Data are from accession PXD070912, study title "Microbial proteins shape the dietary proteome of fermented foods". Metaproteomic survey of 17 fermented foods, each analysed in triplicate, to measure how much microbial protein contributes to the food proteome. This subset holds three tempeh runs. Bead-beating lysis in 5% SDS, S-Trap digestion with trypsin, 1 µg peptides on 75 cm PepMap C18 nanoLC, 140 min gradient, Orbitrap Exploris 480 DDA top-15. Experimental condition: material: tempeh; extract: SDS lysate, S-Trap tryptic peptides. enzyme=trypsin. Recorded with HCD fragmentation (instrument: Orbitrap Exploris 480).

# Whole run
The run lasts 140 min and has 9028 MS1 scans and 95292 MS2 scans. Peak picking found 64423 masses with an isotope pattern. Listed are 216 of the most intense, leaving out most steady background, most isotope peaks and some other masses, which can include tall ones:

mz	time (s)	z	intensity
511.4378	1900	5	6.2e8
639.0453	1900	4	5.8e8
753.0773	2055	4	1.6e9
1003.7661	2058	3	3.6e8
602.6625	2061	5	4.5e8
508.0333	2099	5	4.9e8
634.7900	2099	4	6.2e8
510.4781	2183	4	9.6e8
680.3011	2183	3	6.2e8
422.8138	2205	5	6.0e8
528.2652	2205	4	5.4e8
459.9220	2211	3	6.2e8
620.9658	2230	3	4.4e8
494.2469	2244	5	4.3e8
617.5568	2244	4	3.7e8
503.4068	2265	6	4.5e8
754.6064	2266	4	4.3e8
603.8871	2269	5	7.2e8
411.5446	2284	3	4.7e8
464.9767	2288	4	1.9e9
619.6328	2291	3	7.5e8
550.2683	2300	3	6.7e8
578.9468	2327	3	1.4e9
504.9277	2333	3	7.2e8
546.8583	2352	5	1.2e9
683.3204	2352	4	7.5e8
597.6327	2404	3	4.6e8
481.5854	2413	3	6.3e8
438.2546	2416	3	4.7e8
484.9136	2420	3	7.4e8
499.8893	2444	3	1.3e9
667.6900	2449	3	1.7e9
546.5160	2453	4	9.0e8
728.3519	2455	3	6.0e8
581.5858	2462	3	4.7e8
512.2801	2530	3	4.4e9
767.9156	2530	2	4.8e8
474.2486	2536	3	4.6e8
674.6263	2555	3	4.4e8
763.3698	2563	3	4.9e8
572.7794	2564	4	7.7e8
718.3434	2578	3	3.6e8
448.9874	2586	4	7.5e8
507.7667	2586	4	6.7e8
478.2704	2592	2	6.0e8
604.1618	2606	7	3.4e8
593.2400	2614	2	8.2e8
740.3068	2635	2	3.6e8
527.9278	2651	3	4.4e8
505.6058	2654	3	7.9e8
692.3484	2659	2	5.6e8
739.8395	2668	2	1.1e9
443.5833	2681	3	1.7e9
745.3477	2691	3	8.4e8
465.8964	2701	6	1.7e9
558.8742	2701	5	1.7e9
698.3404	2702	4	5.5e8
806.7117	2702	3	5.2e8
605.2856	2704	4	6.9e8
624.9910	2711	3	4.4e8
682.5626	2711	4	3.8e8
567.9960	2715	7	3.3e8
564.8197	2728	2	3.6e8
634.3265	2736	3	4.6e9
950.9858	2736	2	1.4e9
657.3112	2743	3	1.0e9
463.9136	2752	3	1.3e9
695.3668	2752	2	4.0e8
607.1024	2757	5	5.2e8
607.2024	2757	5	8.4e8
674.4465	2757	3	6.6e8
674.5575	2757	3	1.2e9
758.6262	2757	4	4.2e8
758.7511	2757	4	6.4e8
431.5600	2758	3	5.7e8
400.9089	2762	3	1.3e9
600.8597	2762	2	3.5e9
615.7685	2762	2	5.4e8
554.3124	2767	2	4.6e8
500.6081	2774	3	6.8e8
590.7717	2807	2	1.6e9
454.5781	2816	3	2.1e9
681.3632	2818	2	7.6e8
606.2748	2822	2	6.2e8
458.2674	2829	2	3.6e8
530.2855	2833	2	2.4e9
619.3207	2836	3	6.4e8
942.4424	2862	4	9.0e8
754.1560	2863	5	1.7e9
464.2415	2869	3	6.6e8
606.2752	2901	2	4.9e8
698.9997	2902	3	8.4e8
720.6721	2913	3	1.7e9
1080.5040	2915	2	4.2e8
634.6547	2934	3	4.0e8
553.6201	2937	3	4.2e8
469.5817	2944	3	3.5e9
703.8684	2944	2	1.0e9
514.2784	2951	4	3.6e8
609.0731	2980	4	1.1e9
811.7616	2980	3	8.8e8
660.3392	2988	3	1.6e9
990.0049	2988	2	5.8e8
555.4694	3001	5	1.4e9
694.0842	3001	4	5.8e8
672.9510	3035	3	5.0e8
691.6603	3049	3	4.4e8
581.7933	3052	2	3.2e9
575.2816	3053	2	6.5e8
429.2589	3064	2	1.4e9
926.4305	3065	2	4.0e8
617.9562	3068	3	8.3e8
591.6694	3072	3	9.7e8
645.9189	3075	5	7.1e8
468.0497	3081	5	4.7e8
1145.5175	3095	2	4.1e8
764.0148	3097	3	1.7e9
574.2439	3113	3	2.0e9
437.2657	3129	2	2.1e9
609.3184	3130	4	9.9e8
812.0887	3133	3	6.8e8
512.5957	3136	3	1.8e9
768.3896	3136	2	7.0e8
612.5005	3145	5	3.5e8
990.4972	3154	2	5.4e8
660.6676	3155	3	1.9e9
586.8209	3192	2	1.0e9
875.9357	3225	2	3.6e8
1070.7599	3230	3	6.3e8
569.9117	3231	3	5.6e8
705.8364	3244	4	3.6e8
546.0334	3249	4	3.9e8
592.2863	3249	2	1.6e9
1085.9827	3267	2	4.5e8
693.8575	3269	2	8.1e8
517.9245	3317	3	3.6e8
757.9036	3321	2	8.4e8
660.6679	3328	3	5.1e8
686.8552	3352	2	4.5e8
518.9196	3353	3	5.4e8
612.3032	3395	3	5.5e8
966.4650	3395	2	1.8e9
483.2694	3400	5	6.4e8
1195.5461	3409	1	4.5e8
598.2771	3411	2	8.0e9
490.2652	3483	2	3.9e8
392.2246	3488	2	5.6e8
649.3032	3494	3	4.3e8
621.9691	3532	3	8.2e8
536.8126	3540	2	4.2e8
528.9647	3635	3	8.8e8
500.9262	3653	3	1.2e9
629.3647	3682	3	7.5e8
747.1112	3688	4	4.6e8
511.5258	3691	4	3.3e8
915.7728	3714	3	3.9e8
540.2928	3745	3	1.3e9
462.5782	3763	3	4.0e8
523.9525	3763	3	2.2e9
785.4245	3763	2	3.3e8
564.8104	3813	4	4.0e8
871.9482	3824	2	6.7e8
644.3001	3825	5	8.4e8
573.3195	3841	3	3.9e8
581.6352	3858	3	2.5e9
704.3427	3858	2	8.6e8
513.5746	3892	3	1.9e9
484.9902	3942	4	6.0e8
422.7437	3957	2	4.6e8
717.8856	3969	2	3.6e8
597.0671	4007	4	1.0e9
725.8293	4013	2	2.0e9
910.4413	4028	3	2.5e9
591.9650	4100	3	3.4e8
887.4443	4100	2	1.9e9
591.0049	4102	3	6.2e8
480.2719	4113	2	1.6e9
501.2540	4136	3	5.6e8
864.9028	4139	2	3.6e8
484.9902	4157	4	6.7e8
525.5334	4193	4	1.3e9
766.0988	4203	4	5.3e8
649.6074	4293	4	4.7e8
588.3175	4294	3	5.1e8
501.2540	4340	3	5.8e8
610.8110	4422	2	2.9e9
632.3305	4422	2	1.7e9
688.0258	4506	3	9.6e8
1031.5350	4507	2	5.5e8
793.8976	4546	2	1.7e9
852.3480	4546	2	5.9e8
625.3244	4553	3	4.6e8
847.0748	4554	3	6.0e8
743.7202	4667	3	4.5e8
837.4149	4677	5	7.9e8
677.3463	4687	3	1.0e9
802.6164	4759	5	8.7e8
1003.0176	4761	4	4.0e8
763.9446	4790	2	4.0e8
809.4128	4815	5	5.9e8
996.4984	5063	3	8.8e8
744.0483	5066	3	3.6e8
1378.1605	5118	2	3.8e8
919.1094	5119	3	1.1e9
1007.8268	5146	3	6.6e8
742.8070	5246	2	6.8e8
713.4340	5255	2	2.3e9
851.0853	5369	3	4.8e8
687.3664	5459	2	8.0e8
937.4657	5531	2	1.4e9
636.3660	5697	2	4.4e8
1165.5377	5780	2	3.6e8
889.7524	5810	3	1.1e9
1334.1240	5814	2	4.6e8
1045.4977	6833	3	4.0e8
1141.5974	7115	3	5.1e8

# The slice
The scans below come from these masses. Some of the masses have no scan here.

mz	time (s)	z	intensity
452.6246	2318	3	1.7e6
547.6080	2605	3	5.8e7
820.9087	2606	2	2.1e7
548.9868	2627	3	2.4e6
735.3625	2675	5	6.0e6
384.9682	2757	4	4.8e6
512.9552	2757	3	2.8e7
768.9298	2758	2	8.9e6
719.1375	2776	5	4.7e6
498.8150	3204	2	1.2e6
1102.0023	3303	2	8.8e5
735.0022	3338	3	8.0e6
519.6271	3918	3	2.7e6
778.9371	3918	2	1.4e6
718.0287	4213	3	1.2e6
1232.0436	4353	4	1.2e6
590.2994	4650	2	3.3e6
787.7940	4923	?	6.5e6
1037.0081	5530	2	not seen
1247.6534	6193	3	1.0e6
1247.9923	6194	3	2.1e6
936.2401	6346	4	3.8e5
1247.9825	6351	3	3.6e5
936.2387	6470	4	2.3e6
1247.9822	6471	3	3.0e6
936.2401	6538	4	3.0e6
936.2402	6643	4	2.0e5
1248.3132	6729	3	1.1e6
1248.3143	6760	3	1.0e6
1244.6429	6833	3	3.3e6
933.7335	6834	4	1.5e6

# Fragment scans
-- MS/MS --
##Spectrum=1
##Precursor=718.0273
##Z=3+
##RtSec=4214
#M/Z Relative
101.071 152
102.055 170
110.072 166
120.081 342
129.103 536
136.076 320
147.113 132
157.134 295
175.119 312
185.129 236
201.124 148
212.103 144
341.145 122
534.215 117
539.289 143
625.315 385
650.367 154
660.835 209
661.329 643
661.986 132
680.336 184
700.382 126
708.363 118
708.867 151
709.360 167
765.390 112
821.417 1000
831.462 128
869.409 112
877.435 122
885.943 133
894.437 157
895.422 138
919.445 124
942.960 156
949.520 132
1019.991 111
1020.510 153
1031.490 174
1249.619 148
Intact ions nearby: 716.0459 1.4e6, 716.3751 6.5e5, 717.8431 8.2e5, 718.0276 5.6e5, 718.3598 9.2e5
Peaks accounted for: E immonium = 102.055, H immonium = 110.072, Y immonium = 136.076, y1 = 175.119, internal-PNE = 341.145, y6 = 650.367, y18(3+) = 661.329, y19(3+) = 680.336, y7 = 765.390, y15(2+) = 821.417, y16-NH3(2+) = 877.435, y16(2+) = 885.943, y8 = 894.437, b9-H2O = 919.445, y17(2+) = 942.960, y19(2+) = 1019.991, y9 = 1031.490
Top hit: IGPNEPSELAIHEN[+0.9840]AYGLAR
Conf.: 90%

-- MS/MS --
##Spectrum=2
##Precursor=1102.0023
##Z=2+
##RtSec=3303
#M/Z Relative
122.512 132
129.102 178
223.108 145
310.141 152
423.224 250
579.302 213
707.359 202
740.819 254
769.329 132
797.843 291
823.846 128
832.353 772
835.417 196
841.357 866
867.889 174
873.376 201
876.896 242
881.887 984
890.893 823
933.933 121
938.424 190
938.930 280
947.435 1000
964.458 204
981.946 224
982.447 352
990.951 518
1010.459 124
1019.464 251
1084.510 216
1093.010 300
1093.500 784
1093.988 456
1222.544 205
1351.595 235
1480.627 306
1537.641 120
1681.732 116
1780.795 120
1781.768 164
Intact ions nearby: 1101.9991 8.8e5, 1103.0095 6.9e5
Peaks accounted for: y2 = 223.108, y3 = 310.141, y4 = 423.224, b5 = 579.302, b6 = 707.359, b12(2+) = 740.819, b13(2+) = 769.329, b14(2+) = 797.843, b15-H2O(2+) = 832.353, b7 = 835.417, b15(2+) = 841.357, b16-H2O(2+) = 881.887, b16(2+) = 890.893, b17-H2O(2+) = 938.424, b17-NH3(2+) = 938.930, b17(2+) = 947.435, b8 = 964.458, b18-H2O(2+) = 981.946, b18-NH3(2+) = 982.447, b18(2+) = 990.951, b19-H2O(2+) = 1010.459, b19(2+) = 1019.464, b9 = 1093.500, b10 = 1222.544, b11 = 1351.595, b12 = 1480.627, b13 = 1537.641, b16 = 1780.795
Top hit: KQGQHQQEEEEEGGSVLSGF
Conf.: 99%

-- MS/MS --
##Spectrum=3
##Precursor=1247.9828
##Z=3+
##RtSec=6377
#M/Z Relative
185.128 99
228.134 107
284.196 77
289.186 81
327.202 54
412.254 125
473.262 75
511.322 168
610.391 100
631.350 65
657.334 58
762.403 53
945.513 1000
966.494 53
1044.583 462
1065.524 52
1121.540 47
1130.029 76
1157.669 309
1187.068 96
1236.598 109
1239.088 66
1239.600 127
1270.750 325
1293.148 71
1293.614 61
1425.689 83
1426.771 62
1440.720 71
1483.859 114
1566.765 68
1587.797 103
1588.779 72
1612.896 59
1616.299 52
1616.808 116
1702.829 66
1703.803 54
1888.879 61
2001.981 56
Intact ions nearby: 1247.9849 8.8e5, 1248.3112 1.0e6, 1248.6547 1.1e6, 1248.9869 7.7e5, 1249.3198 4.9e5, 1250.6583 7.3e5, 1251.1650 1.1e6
Peaks accounted for: b2 = 185.128, internal-VQ = 228.134, b3 = 284.196, y3 = 289.186, internal-VQV = 327.202, b4 = 412.254, y9(2+) = 473.262, b5 = 511.322, b6 = 610.391, internal-PQNFAV = 657.334, y9 = 945.513, y10 = 1044.583, b19(2+) = 1065.524, b20-NH3(2+) = 1121.540, b20(2+) = 1130.029, y11 = 1157.669, b22(2+) = 1187.068, b23(2+) = 1236.598, y12 = 1270.750, b24(2+) = 1293.148, b13 = 1440.720, y15 = 1483.859, y29(2+) = 1566.765, b14 = 1587.797, y16 = 1612.896, y30(2+) = 1616.299, y30(2+) 13C = 1616.808, b15 = 1702.829, b17 = 1888.879, b18 = 2001.981
Top hit: ALVQVVNC[+57.0215]N[+0.9840]GERVFDGELQEGGVLIVPQNFAVAAK
Conf.: 75%
Not ruled out: ALVQVVN[+0.9840]C[+57.0215]NGERVFDGELQEGGVLIVPQNFAVAAK - 15%
The doubt is over which residue is modified.

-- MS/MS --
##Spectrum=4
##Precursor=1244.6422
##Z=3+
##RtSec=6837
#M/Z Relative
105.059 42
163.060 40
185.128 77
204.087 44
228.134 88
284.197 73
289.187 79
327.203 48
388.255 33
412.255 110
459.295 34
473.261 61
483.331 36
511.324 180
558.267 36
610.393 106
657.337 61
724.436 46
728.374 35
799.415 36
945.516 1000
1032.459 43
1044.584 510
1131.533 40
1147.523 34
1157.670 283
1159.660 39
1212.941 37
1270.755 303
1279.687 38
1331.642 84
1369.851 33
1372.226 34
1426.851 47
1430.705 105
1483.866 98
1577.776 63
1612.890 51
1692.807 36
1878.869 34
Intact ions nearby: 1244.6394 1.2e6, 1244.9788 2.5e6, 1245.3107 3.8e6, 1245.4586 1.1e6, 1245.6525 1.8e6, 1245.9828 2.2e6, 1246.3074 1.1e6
Peaks accounted for: b2 = 185.128, internal-VQ = 228.134, b3 = 284.197, y3 = 289.187, internal-VQV = 327.203, y4 = 388.255, b4 = 412.255, y5 = 459.295, y9(2+) = 473.261, a5 = 483.331, b5 = 511.324, internal-PQNFA = 558.267, b6 = 610.393, internal-PQNFAV = 657.337, b7 = 724.436, y9 = 945.516, y10 = 1044.584, y11 = 1157.670, y12 = 1270.755, b12 = 1331.642, y26(2+) = 1372.226, y14 = 1426.851, b13 = 1430.705, y15 = 1483.866, b14 = 1577.776, b15 = 1692.807, b17 = 1878.869
Top hit: ALVQVVNC[+47.9847]NGERVFDGELQEGGVLIVPQNFAVAAK
Conf.: 85%
Not ruled out: something unlisted - 15%

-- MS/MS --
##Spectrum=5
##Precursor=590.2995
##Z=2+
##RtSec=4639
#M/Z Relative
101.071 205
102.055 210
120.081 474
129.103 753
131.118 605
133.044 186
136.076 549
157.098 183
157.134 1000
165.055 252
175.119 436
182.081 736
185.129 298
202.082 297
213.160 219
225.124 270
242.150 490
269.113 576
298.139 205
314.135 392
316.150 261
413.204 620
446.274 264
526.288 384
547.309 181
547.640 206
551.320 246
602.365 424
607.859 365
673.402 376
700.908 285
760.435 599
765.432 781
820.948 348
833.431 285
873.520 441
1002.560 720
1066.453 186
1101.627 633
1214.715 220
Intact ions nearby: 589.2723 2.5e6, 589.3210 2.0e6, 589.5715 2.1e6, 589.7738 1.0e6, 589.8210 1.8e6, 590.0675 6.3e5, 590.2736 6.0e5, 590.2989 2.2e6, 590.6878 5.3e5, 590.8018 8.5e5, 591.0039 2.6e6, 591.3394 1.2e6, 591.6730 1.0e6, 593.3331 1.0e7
Peaks accounted for: E immonium = 102.055, Y immonium = 136.076, a2 = 157.134, y1 = 182.081, b2 = 185.129, y2 = 269.113
Top hit: AIPSEVLSNSY
Conf.: 65%
Not ruled out: something unlisted - 35%

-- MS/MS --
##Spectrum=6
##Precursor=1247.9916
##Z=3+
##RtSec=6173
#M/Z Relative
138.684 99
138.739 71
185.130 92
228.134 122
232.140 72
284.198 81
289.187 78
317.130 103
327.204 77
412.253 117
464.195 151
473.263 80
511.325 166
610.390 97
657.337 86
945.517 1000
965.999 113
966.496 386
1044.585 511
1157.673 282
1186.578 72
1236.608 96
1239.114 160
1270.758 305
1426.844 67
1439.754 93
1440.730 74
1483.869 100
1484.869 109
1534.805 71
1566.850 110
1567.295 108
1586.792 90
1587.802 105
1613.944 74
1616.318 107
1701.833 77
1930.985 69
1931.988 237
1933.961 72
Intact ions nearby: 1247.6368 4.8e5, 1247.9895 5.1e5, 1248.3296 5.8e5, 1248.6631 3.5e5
Relative to scan 4, this peptide measures about 10.05 Da heavier. Shared peaks include scan 4's y3, y9, y9(2+), y10, y11, y12, y14 and y15. Moved by the same mass: that scan's b13 to 1440.730, b14 to 1587.802.
Peaks accounted for: b2 = 185.130, internal-VQ = 228.134, b3 = 284.198, y3 = 289.187, internal-VQV = 327.204, b4 = 412.253, y9(2+) = 473.263, b5 = 511.325, b6 = 610.390, internal-PQNFAV = 657.337, y9 = 945.517, y10 = 1044.585, y11 = 1157.673, b23(2+) = 1236.608, y12 = 1270.758, y14 = 1426.844, b13 = 1440.730, y15 = 1483.869, y15 13C = 1484.869, b14 = 1587.802, y30(2+) = 1616.318
Top hit: ALVQVVNC[+57.0215]N[+0.9840]GERVFDGELQEGGVLIVPQNFAVAAK
Conf.: 50%
Not ruled out: ALVQVVNC[+57.0215]NGERVFDGELQEGGVLIVPQNFAVAAK selected as M+1 - 25%; ALVQVVN[+0.9840]C[+57.0215]NGERVFDGELQEGGVLIVPQNFAVAAK - 10%; something unlisted - 15%

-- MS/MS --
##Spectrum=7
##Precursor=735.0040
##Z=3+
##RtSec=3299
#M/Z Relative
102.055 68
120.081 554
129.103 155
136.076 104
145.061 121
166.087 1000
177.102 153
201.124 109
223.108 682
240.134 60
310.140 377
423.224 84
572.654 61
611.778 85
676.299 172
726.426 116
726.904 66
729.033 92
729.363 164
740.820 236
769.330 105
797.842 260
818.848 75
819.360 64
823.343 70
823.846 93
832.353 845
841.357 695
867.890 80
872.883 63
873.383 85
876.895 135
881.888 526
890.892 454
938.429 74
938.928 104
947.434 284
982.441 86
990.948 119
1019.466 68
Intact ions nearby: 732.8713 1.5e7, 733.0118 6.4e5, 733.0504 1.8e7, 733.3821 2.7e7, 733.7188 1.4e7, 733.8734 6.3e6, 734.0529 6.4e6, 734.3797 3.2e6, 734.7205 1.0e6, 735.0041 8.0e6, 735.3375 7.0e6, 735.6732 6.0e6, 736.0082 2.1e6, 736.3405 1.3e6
Same neutral mass as scan 2, at another charge and at about the same time. Recurring here: scan 2's b15(2+), b16(2+), b17(2+), b18(2+), b19(2+), y2, y3 and y4.
Peaks accounted for: E immonium = 102.055, b2-H2O(2+) = 120.081, internal-GS = 145.061, y1 = 166.087, internal-LS = 201.124, y2 = 223.108, b2-NH3 = 240.134, y3 = 310.140, y4 = 423.224, b10(2+) = 611.778, b11(2+) = 676.299, b12(2+) = 740.820, b13(2+) = 769.330, b14(2+) = 797.842, b15-H2O(2+) = 832.353, b15(2+) = 841.357, b16-H2O(2+) = 881.888, b16(2+) = 890.892, b17-H2O(2+) = 938.429, b17-NH3(2+) = 938.928, b17(2+) = 947.434, b18-NH3(2+) = 982.441, b18(2+) = 990.948, b19(2+) = 1019.466
Top hit: KQGQHQQEEEEEGGSVLSGF
Conf.: 99%

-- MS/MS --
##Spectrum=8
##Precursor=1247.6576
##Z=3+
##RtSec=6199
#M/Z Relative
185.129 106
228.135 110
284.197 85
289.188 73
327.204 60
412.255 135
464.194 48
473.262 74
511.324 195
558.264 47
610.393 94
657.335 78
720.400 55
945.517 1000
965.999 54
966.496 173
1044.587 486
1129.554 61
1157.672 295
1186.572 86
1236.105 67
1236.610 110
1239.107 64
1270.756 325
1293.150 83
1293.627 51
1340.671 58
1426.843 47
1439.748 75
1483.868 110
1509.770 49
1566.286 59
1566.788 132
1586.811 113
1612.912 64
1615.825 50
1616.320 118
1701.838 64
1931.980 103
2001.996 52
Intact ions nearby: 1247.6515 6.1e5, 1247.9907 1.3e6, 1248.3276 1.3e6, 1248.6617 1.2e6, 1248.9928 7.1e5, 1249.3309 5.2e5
Against scan 4, this peptide measures about 9.05 Da heavier. The peaks in common include scan 4's y3, y9, y9(2+), y10, y11, y12, y14 and y15. Shifted by that mass: scan 4's b12 to 1340.671, b13 to 1439.748, b14 to 1586.811, b15 to 1701.838.
Peaks accounted for: b2 = 185.129, internal-VQ = 228.135, b3 = 284.197, y3 = 289.188, internal-VQV = 327.204, b4 = 412.255, y9(2+) = 473.262, b5 = 511.324, b6 = 610.393, internal-PQNFAV = 657.335, y7 = 720.400, y9 = 945.517, y10 = 1044.587, b20(2+) = 1129.554, y11 = 1157.672, b22(2+) = 1186.572, b23(2+) = 1236.105, b23(2+) 13C = 1236.610, y12 = 1270.756, b12 = 1340.671, y14 = 1426.843, b13 = 1439.748, y15 = 1483.868, y29(2+) = 1566.286, y29(2+) 13C = 1566.788, b14 = 1586.811, y16 = 1612.912, y30(2+) = 1615.825, y30(2+) 13C = 1616.320, b15 = 1701.838
Top hit: ALVQVVNC[+57.0215]NGERVFDGELQEGGVLIVPQNFAVAAK
Conf.: 99%

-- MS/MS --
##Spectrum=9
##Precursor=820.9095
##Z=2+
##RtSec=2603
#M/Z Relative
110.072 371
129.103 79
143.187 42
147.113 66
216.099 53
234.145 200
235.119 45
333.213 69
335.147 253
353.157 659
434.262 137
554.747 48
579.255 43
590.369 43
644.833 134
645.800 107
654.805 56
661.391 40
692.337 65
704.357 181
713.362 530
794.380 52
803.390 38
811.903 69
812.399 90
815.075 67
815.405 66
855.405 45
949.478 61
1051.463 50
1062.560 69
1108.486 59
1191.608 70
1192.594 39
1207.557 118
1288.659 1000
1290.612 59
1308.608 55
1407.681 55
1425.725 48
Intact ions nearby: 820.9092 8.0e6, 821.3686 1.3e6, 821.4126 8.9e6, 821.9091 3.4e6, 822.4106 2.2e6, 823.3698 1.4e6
Peaks accounted for: H immonium = 110.072, y1-H2O = 129.103, y1 = 147.113, b2 = 216.099, y2 = 234.145, internal-HP = 235.119, y3 = 333.213, b3-H2O = 335.147, b3 = 353.157, y4 = 434.262, b10(2+) = 554.747, b5 = 579.255, y12(2+) = 644.833, b12-H2O(2+) = 645.800, b12(2+) = 654.805, y7 = 661.391, b6 = 692.337, y13-H2O(2+) = 704.357, y13(2+) = 713.362, precursor-H2O(2+) = 811.903, precursor-NH3(2+) = 812.399, y9 = 949.478, b9 = 1051.463, y10 = 1062.560, b10 = 1108.486, y11 = 1191.608, b11 = 1207.557, y12 = 1288.659, b12 = 1308.608, b13 = 1407.681, y13 = 1425.725
Top hit: SQHPELQC[+57.0215]AGVTVSK
Conf.: 99%

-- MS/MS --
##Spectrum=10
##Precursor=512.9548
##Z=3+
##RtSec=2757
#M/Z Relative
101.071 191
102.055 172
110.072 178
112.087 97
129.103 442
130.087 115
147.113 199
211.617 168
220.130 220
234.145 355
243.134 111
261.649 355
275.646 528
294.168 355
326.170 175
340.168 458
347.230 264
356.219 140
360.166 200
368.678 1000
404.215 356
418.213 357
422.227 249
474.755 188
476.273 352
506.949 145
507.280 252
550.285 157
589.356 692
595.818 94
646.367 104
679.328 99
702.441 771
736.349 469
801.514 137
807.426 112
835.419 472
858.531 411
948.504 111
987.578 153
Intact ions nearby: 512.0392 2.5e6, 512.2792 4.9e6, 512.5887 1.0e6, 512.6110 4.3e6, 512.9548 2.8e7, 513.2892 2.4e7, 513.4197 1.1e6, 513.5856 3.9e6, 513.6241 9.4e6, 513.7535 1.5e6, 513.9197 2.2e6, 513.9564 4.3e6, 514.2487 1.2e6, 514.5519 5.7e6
Peaks accounted for: Q immonium = 101.071, E immonium = 102.055, H immonium = 110.072, R-NH3 immonium = 112.087, y1-H2O = 129.103, y1-NH3 = 130.087, y1 = 147.113, b3(2+) = 211.617, y2 = 234.145, internal-LE = 243.134, b4(2+) = 275.646, b2 = 294.168, b5(2+) = 340.168, y3 = 347.230, internal-ILE = 356.219, b6-NH3(2+) = 360.166, b6(2+) = 368.678, b3-H2O = 404.215, b7(2+) = 418.213, b3 = 422.227, b8(2+) = 474.755, y4 = 476.273, precursor-H2O(3+) = 506.949, precursor-NH3(3+) = 507.280, b4 = 550.285, y5 = 589.356, b10(2+) = 595.818, b5 = 679.328, y6 = 702.441, b6 = 736.349, y7 = 801.514, a7 = 807.426, b7 = 835.419, y8 = 858.531, b8 = 948.504, y9 = 987.578
Top hit: RHQQEGVILELSK
Conf.: 99%

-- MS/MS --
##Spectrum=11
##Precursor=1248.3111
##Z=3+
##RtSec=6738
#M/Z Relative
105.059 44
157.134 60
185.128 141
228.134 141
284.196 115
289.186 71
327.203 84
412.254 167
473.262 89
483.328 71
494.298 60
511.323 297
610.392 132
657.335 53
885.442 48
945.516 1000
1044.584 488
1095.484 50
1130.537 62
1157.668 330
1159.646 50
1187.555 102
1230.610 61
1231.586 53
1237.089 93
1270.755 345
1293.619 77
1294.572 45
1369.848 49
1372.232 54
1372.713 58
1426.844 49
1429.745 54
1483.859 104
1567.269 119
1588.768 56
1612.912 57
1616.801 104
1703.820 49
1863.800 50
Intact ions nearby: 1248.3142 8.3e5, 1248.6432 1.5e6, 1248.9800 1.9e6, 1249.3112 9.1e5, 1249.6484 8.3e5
Relative to scan 8, the neutral mass is about 1.96 Da heavier. Recurring here: that scan's y9, y9(2+), y10, y11, y12, y14, y15 and y16. Shifted by that mass, divided by the ion's charge: scan 8's b14 to 1588.768, b15 to 1703.820, b20(2+) to 1130.537, b22(2+) to 1187.555, b23(2+) to 1237.089.
Peaks accounted for: a2 = 157.134, b2 = 185.128, internal-VQ = 228.134, b3 = 284.196, y3 = 289.186, internal-VQV = 327.203, b4 = 412.254, y9(2+) = 473.262, a5 = 483.328, b5-NH3 = 494.298, b5 = 511.323, b6 = 610.392, internal-PQNFAV = 657.335, b8 = 885.442, y9 = 945.516, y10 = 1044.584, b20(2+) = 1130.537, y11 = 1157.668, b22(2+) = 1187.555, b23(2+) = 1237.089, y12 = 1270.755, b24(2+) = 1293.619, y26(2+) = 1372.232, y14 = 1426.844, y27(2+) = 1429.745, y15 = 1483.859, y29(2+) = 1567.269, b14 = 1588.768, y16 = 1612.912, y30(2+) = 1616.801, b15 = 1703.820
Top hit: ALVQVVN[+0.9840]C[+57.0215]N[+0.9840]GERVFDGELQEGGVLIVPQNFAVAAK
Conf.: 95%

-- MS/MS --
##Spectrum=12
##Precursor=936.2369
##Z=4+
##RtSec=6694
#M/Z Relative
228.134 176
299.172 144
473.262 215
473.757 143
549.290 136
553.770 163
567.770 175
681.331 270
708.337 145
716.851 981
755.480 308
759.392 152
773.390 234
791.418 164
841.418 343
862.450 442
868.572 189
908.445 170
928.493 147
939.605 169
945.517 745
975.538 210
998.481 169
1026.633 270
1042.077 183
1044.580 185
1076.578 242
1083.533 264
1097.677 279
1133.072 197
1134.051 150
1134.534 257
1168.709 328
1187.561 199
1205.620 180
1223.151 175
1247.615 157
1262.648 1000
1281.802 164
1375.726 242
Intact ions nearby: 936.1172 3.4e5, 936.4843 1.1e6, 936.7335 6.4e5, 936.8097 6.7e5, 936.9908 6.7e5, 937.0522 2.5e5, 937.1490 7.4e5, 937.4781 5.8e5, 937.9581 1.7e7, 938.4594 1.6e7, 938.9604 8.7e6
Peaks accounted for: y9(2+) = 473.262, y9-NH3 = 928.493, y9 = 945.517, y10 = 1044.580
Top hit: ALVQVVNC[+57.0215]N[+0.9840]GERVFDGELQEGGVLIVPQNFAVAAK
Conf.: 30%
Not ruled out: ALVQVVN[+0.9840]C[+57.0215]NGERVFDGELQEGGVLIVPQNFAVAAK - 5%; something unlisted - 65%
The doubt is over which residue is modified.

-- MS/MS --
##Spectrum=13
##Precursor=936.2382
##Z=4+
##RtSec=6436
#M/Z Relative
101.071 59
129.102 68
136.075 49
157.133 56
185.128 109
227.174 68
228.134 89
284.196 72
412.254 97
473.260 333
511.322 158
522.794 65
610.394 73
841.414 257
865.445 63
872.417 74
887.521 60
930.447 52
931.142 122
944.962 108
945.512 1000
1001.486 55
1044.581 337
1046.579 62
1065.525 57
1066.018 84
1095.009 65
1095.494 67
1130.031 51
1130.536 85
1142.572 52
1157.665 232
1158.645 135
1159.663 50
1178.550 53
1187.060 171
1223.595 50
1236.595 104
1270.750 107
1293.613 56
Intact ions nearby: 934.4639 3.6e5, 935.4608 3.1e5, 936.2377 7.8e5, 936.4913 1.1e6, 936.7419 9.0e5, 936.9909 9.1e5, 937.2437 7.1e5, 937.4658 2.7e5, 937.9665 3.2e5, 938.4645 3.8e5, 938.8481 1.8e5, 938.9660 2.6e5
Compared with scan 11, the neutral mass is about 0.99 Da lighter. The peaks in common include scan 11's b4, b5, b6, y9, y9(2+), y10, y11 and y12. Moved by the same mass, divided by the ion's charge: scan 11's b20(2+) to 1130.031, b22(2+) to 1187.060, b23(2+) to 1236.595.
Peaks accounted for: Q immonium = 101.071, y1-H2O = 129.102, a2 = 157.133, b2 = 185.128, internal-LI = 227.174, internal-VQ = 228.134, b3 = 284.196, b4 = 412.254, y9(2+) = 473.260, b5 = 511.322, y10(2+) = 522.794, b6 = 610.394, y9 = 945.512, b18(2+) = 1001.486, y10 = 1044.581, b20(2+) = 1130.031, b20(2+) 13C = 1130.536, y11 = 1157.665, b22-NH3(2+) = 1178.550, b22(2+) = 1187.060, b23(2+) = 1236.595, y12 = 1270.750
Top hit: ALVQVVNC[+57.0215]N[+0.9840]GERVFDGELQEGGVLIVPQNFAVAAK
Conf.: 75%
Not ruled out: ALVQVVN[+0.9840]C[+57.0215]NGERVFDGELQEGGVLIVPQNFAVAAK - 15%; something unlisted - 10%
The doubt is over which residue is modified.

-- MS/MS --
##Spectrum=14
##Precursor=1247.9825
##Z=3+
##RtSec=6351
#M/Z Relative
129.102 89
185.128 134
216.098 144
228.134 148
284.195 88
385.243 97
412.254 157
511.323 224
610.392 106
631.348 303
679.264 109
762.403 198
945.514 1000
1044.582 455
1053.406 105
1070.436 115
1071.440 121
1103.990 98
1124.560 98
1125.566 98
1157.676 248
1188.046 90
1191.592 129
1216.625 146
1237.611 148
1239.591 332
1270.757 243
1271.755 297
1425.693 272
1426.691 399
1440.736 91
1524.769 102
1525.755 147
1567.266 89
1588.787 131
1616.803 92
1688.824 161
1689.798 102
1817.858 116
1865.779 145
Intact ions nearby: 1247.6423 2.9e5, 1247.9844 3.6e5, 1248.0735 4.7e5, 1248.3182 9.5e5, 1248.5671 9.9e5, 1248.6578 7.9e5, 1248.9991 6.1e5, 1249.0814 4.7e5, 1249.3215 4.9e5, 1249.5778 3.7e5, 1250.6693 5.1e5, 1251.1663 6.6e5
Peaks accounted for: y1-H2O = 129.102, b2 = 185.128, b3 = 284.195, b4 = 412.254, b5 = 511.323, b6 = 610.392, y9 = 945.514, y10 = 1044.582, y11 = 1157.676, y12 = 1270.757, y12 13C = 1271.755, b13 = 1440.736
Top hit: ALVQVVNC[+57.0215]N[+0.9840]GERVFDGELQEGGVLIVPQNFAVAAK
Conf.: 30%
Not ruled out: ALVQVVN[+0.9840]C[+57.0215]NGERVFDGELQEGGVLIVPQNFAVAAK - 5%; something unlisted - 65%
The doubt is over which residue is modified.

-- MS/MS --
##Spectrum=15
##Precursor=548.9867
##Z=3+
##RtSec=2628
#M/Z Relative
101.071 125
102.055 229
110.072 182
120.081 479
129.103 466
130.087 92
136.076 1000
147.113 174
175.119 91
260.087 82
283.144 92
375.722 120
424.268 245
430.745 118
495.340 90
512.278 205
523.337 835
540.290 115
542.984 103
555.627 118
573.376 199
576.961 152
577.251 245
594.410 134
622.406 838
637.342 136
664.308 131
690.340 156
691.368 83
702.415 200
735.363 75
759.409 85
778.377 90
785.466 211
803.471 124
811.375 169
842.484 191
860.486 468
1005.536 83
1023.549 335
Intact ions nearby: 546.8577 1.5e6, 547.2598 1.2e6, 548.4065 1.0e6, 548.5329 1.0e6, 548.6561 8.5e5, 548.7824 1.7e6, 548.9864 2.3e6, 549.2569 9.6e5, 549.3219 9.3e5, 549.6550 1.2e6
Peaks accounted for: E immonium = 102.055, y1-H2O = 129.103, y1-NH3 = 130.087, Y immonium = 136.076, y1 = 147.113, b4 = 424.268, y9(2+) = 430.745, a5 = 495.340, y10(2+) = 512.278, b5 = 523.337, precursor-H2O(3+) = 542.984, y6 = 573.376, a6 = 594.410, b6 = 622.406, y7 = 702.415, b7 = 785.466, y8 = 803.471, b8 = 842.484, y9 = 860.486, y10-H2O = 1005.536, y10 = 1023.549
Top hit: RGPLVVYGTEGAKAVK
Conf.: 99%

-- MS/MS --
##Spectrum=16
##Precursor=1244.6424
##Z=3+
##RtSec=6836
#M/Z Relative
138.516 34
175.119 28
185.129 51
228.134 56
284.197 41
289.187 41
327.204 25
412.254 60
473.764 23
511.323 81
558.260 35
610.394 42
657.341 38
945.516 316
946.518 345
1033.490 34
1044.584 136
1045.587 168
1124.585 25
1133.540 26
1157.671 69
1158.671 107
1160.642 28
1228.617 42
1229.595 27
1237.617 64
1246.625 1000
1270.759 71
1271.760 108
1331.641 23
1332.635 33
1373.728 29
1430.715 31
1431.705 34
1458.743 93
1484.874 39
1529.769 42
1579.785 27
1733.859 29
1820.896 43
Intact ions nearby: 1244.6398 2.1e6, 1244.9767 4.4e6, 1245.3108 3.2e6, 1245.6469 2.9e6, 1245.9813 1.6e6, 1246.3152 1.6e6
Peaks accounted for: b2 = 185.129, b3 = 284.197, y3 = 289.187, internal-VQV = 327.204, b4 = 412.254, b5 = 511.323, b6 = 610.394, internal-PQNFAV = 657.341, y9 = 945.516, y9 13C = 946.518, y10 = 1044.584, y10 13C = 1045.587, y11 = 1157.671, y12 = 1270.759, y12 13C = 1271.760, b12 = 1331.641, b12 13C = 1332.635, b13 = 1430.715
Top hit: ALVQVVNC[+47.9847]NGERVFDGELQEGGVLIVPQNFAVAAK
Conf.: 35%
Not ruled out: something unlisted - 65%

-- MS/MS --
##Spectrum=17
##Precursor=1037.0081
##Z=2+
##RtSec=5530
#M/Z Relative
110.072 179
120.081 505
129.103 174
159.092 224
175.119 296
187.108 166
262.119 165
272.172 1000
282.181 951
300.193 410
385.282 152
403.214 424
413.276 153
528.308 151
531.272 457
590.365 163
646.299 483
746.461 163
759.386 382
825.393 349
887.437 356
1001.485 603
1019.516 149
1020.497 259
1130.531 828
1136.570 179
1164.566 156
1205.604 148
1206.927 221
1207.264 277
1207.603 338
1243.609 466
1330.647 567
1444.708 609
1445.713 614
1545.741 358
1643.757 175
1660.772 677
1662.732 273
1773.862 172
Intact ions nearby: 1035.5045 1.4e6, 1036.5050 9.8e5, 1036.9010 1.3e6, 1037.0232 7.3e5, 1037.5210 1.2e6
Peaks accounted for: H immonium = 110.072, W immonium = 159.092, y1 = 175.119, y5 = 531.272, b9 = 1001.485
Top hit: QVASWNAMIHGYALNGNAR
Conf.: 40%
Not ruled out: FPEQRNVSYLHNGC[+57.0215]VPR - 15%; something unlisted - 45%
Different peptides fit this precursor.

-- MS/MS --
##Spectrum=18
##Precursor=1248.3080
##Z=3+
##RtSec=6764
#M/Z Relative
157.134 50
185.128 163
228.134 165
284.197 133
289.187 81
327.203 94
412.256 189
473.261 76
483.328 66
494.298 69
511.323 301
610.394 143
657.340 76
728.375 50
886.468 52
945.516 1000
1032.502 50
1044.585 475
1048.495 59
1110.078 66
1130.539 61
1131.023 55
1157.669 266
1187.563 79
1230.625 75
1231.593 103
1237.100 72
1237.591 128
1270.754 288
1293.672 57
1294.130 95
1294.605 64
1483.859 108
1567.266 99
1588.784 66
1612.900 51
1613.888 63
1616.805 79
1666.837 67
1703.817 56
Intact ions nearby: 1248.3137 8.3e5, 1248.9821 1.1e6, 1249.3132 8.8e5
Same precursor as scan 11 and at about the same time. Recurring here: that scan's y9(2+), y10, y11, y12, y15, y16, y29(2+) and y30(2+).
Peaks accounted for: a2 = 157.134, b2 = 185.128, internal-VQ = 228.134, b3 = 284.197, y3 = 289.187, internal-VQV = 327.203, b4 = 412.256, y9(2+) = 473.261, a5 = 483.328, b5-NH3 = 494.298, b5 = 511.323, b6 = 610.394, internal-PQNFAV = 657.340, y9 = 945.516, y10 = 1044.585, b20(2+) = 1130.539, y11 = 1157.669, b22(2+) = 1187.563, y12 = 1270.754, y15 = 1483.859, y29(2+) = 1567.266, b14 = 1588.784, y16 = 1612.900, y30(2+) = 1616.805, b15 = 1703.817
Top hit: ALVQVVN[+0.9840]C[+57.0215]N[+0.9840]GERVFDGELQEGGVLIVPQNFAVAAK
Conf.: 80%
Not ruled out: something unlisted - 20%

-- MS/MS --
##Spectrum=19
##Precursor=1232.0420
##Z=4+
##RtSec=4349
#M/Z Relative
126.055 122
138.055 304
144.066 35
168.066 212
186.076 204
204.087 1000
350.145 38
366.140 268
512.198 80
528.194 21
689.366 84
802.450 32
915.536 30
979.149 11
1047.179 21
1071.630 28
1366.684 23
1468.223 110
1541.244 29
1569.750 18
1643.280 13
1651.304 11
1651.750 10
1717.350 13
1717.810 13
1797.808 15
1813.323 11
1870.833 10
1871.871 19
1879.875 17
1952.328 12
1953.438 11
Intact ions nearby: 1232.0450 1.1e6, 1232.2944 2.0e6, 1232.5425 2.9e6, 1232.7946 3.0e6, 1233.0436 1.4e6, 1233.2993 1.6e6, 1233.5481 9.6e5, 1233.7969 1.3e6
Peaks accounted for: none made
Top hit: unknown

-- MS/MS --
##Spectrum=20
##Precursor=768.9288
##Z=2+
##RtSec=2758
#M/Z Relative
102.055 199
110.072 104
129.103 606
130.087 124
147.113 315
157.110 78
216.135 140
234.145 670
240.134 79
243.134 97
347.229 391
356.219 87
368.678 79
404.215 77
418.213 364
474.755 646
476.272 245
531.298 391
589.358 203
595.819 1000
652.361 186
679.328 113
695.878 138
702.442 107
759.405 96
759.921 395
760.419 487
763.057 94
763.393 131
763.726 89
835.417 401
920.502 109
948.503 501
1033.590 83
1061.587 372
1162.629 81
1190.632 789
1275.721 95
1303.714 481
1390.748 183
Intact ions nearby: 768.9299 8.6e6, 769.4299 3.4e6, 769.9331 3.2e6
Same neutral mass as scan 10, in a different charge state and at about the same time. The peaks in common include scan 10's b8(2+), b10(2+), y1, y2, y3, y4, y5 and y6.
Peaks accounted for: E immonium = 102.055, H immonium = 110.072, y1-H2O = 129.103, y1-NH3 = 130.087, y1 = 147.113, y2-H2O = 216.135, y2 = 234.145, internal-LE = 243.134, y3 = 347.229, internal-ILE = 356.219, b6(2+) = 368.678, b3-H2O = 404.215, b7(2+) = 418.213, b8(2+) = 474.755, y4 = 476.272, b9(2+) = 531.298, y5 = 589.358, b10(2+) = 595.819, b11(2+) = 652.361, b5 = 679.328, b12(2+) = 695.878, y6 = 702.442, precursor-H2O(2+) = 759.921, precursor-NH3(2+) = 760.419, b7 = 835.417, a8 = 920.502, b8 = 948.503, a9 = 1033.590, b9 = 1061.587, a10 = 1162.629, b10 = 1190.632, a11 = 1275.721, b11 = 1303.714, b12 = 1390.748
Top hit: RHQQEGVILELSK
Conf.: 99%

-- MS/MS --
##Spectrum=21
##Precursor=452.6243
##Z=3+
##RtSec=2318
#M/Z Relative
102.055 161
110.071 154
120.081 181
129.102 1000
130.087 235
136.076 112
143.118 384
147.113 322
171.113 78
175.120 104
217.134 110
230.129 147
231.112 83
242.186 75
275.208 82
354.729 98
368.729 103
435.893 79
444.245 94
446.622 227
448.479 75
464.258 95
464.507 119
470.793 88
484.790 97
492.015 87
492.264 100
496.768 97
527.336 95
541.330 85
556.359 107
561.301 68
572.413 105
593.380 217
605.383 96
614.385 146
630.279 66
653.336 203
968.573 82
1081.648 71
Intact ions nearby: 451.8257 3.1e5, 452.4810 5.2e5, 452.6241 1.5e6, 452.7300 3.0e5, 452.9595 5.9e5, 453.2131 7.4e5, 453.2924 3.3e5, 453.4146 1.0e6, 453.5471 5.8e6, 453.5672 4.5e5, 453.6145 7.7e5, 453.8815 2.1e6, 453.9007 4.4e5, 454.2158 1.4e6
Peaks accounted for: y1-H2O = 129.102, y1-NH3 = 130.087, a2 = 143.118, y1 = 147.113, b2 = 171.113, y2 = 275.208, precursor-H2O(3+) = 446.622, b9(2+) = 484.790, b10(2+) = 541.330, b5 = 556.359, y5 = 572.413, y10(2+) = 593.380, b11(2+) = 605.383, b9 = 968.573, b10 = 1081.648
Top hit: GLTRKPMALIKK
Conf.: 99%

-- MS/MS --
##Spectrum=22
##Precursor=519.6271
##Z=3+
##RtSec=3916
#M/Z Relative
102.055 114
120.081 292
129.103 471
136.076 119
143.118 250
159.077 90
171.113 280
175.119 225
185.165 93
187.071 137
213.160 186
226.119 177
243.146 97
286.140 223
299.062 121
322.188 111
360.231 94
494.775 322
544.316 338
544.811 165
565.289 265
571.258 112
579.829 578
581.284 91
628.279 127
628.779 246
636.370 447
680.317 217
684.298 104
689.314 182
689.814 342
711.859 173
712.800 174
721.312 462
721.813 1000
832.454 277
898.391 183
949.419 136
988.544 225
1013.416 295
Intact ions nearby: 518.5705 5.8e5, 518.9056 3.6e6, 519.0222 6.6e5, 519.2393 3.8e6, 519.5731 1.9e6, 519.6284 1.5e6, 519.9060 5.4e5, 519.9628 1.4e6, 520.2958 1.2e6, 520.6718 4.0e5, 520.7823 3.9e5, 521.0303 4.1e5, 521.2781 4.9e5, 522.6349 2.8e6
Peaks accounted for: E immonium = 102.055, y1 = 175.119, b3 = 286.140, y9(2+) = 494.775, y11(2+) = 579.829, y12(2+) = 636.370, y7 = 832.454, y9 = 988.544
Top hit: GDILAVGVTEKDLAR
Conf.: 90%
Looks chimeric with: IGENKDAM[+15.9949]DGWFR (3+), giving b2 = 171.113, y2 = 322.188, y4 = 565.289, y5 = 680.317, y7 = 898.391, y8 = 1013.416

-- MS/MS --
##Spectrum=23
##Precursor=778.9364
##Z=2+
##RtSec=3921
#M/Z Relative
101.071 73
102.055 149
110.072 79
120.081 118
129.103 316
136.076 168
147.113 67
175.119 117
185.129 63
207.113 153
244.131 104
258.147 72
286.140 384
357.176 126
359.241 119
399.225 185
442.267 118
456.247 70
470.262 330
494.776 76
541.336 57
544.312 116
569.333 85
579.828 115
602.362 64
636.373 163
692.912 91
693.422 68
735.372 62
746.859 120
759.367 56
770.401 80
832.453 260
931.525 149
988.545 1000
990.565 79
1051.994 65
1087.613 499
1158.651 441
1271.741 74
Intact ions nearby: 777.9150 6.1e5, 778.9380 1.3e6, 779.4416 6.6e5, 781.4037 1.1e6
The same neutral mass as scan 22, at another charge and at about the same time. Recurring here: that scan's b3, y1, y7, y9, y9(2+), y11(2+) and y12(2+).
Peaks accounted for: E immonium = 102.055, y1 = 175.119, internal-LA = 185.129, internal-KD = 244.131, a3 = 258.147, b3 = 286.140, y3 = 359.241, b4 = 399.225, a5 = 442.267, b5 = 470.262, y9(2+) = 494.776, a6 = 541.336, y10(2+) = 544.312, b6 = 569.333, y11(2+) = 579.828, y5 = 602.362, y12(2+) = 636.373, y13(2+) = 692.912, y7 = 832.453, y8 = 931.525, y9 = 988.545, y10 = 1087.613, y11 = 1158.651, y12 = 1271.741
Top hit: GDILAVGVTEKDLAR
Conf.: 99%

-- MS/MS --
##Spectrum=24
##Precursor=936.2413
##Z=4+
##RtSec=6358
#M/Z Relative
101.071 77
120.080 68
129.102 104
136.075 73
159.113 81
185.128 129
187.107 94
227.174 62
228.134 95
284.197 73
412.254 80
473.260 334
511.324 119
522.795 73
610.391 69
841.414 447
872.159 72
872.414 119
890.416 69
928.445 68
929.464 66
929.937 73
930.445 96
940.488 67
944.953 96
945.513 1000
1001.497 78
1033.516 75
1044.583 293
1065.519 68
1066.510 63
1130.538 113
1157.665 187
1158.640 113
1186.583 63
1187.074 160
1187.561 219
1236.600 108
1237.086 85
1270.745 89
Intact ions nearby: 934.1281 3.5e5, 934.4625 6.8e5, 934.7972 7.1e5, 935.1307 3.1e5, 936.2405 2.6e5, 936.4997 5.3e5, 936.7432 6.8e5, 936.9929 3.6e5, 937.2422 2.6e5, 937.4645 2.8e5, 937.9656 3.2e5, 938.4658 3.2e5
Against scan 11, this peptide measures about 0.98 Da lighter. Recurring here: that scan's b4, b5, b6, y9, y9(2+), y10, y11 and y12. Moved by the same mass, divided by the ion's charge: that scan's b22(2+) to 1187.074, b23(2+) to 1236.600.
Peaks accounted for: Q immonium = 101.071, F immonium = 120.080, y1-H2O = 129.102, b2 = 185.128, internal-LI = 227.174, internal-VQ = 228.134, b3 = 284.197, b4 = 412.254, y9(2+) = 473.260, b5 = 511.324, y10(2+) = 522.795, b6 = 610.391, b17(2+) = 944.953, y9 = 945.513, b18(2+) = 1001.497, y10 = 1044.583, b19(2+) = 1065.519, y11 = 1157.665, b22(2+) = 1187.074, b23(2+) = 1236.600, y12 = 1270.745
Top hit: ALVQVVNC[+57.0215]N[+0.9840]GERVFDGELQEGGVLIVPQNFAVAAK
Conf.: 70%
Not ruled out: ALVQVVN[+0.9840]C[+57.0215]NGERVFDGELQEGGVLIVPQNFAVAAK - 15%; something unlisted - 15%
The doubt is over which residue is modified.

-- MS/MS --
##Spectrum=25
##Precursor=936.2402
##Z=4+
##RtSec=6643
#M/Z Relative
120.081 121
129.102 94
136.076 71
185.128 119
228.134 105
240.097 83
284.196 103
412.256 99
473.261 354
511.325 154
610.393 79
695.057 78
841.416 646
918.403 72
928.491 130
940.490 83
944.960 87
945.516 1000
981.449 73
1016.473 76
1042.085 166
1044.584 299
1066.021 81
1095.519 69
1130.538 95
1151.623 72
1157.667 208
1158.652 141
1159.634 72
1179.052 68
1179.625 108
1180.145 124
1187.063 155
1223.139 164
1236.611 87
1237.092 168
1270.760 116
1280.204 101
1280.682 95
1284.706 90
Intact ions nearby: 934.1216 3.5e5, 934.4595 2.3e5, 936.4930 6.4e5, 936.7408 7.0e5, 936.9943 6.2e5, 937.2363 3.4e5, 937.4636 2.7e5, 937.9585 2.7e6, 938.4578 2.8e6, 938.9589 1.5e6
Peaks accounted for: F immonium = 120.081, y1-H2O = 129.102, b2 = 185.128, internal-VQ = 228.134, b3 = 284.196, b4 = 412.256, y9(2+) = 473.261, b5 = 511.325, b6 = 610.393, y9-NH3 = 928.491, y9 = 945.516, y10 = 1044.584, y11 = 1157.667, b22(2+) = 1187.063, y12 = 1270.760
Top hit: ALVQVVNC[+57.0215]N[+0.9840]GERVFDGELQEGGVLIVPQNFAVAAK
Conf.: 30%
Not ruled out: ALVQVVN[+0.9840]C[+57.0215]NGERVFDGELQEGGVLIVPQNFAVAAK - 5%; something unlisted - 65%
The doubt is over which residue is modified.

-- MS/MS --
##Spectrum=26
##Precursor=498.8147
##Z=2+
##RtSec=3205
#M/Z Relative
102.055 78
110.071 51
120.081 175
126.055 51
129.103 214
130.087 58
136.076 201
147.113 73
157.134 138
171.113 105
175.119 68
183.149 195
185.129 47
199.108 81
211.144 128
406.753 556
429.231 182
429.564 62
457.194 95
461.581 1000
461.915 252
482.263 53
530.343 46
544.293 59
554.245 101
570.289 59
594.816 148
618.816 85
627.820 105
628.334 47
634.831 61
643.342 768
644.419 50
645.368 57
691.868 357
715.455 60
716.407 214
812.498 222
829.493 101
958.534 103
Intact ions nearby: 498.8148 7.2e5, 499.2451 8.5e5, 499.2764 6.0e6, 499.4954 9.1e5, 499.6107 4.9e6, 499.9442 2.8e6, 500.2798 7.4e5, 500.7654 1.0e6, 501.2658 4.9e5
Peaks accounted for: a2 = 157.134, y1 = 175.119, b2 = 185.129, y7(2+) = 406.753, y5 = 644.419, y6 = 715.455, y7 = 812.498
Top hit: ALPADLIKR
Conf.: 95%

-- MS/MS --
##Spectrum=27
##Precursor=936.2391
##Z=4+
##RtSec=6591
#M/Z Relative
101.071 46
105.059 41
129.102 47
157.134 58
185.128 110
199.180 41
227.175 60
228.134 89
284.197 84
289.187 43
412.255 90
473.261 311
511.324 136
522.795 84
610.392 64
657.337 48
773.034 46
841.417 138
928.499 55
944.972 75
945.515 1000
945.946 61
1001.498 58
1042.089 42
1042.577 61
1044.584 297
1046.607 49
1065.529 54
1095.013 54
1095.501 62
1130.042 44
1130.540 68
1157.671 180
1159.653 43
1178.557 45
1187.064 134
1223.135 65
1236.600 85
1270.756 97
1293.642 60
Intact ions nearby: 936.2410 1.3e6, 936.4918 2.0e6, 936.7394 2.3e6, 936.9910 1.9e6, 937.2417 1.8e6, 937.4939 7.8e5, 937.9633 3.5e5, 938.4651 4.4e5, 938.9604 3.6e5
Compared with scan 11, the neutral mass is about 0.98 Da lighter. Shared peaks include that scan's b5, b6, y3, y9, y9(2+), y10, y11 and y12. Moved by the same mass, divided by the ion's charge: that scan's b20(2+) to 1130.042, b22(2+) to 1187.064, b23(2+) to 1236.600.
Peaks accounted for: Q immonium = 101.071, y1-H2O = 129.102, a2 = 157.134, b2 = 185.128, internal-LI-CO = 199.180, internal-LI = 227.175, internal-VQ = 228.134, b3 = 284.197, y3 = 289.187, b4 = 412.255, y9(2+) = 473.261, b5 = 511.324, y10(2+) = 522.795, b6 = 610.392, internal-PQNFAV = 657.337, y9 = 945.515, b18(2+) = 1001.498, y10 = 1044.584, b20(2+) = 1130.042, b20(2+) 13C = 1130.540, y11 = 1157.671, b22-NH3(2+) = 1178.557, b22(2+) = 1187.064, b23(2+) = 1236.600, y12 = 1270.756
Top hit: ALVQVVNC[+57.0215]N[+0.9840]GERVFDGELQEGGVLIVPQNFAVAAK
Conf.: 65%
Not ruled out: ALVQVVN[+0.9840]C[+57.0215]NGERVFDGELQEGGVLIVPQNFAVAAK - 10%; something unlisted - 25%
The doubt is over which residue is modified.

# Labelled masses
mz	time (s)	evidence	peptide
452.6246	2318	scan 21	GLTRKPMALIKK
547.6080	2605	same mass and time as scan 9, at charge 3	SQHPELQC[+57.0215]AGVTVSK
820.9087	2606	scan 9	SQHPELQC[+57.0215]AGVTVSK
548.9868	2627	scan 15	RGPLVVYGTEGAKAVK
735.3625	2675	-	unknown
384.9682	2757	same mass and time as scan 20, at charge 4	RHQQEGVILELSK
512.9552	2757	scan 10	RHQQEGVILELSK
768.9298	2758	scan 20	RHQQEGVILELSK
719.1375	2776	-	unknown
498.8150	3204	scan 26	ALPADLIKR
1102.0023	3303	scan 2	KQGQHQQEEEEEGGSVLSGF
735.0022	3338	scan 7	KQGQHQQEEEEEGGSVLSGF
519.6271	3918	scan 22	GDILAVGVTEKDLAR
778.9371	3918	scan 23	GDILAVGVTEKDLAR
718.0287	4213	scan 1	IGPNEPSELAIHEN[+0.9840]AYGLAR
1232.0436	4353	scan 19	unknown
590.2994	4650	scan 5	AIPSEVLSNSY (uncertain)
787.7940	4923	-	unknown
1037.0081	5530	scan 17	QVASWNAMIHGYALNGNAR (only a guess)
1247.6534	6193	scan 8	ALVQVVNC[+57.0215]NGERVFDGELQEGGVLIVPQNFAVAAK
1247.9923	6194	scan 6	ALVQVVNC[+57.0215]N[+0.9840]GERVFDGELQEGGVLIVPQNFAVAAK (modification uncertain)
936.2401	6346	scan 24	ALVQVVNC[+57.0215]N[+0.9840]GERVFDGELQEGGVLIVPQNFAVAAK (site uncertain)
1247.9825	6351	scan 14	ALVQVVNC[+57.0215]N[+0.9840]GERVFDGELQEGGVLIVPQNFAVAAK (only a guess)
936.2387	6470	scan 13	ALVQVVNC[+57.0215]N[+0.9840]GERVFDGELQEGGVLIVPQNFAVAAK (site uncertain)
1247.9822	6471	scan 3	ALVQVVNC[+57.0215]N[+0.9840]GERVFDGELQEGGVLIVPQNFAVAAK (site uncertain)
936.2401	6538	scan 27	ALVQVVNC[+57.0215]N[+0.9840]GERVFDGELQEGGVLIVPQNFAVAAK (uncertain)
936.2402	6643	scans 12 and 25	ALVQVVNC[+57.0215]N[+0.9840]GERVFDGELQEGGVLIVPQNFAVAAK (only a guess)
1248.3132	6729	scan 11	ALVQVVN[+0.9840]C[+57.0215]N[+0.9840]GERVFDGELQEGGVLIVPQNFAVAAK
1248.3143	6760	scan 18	ALVQVVN[+0.9840]C[+57.0215]N[+0.9840]GERVFDGELQEGGVLIVPQNFAVAAK (uncertain)
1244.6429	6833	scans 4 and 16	ALVQVVNC[+47.9847]NGERVFDGELQEGGVLIVPQNFAVAAK
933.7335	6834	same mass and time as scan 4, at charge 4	ALVQVVNC[+47.9847]NGERVFDGELQEGGVLIVPQNFAVAAK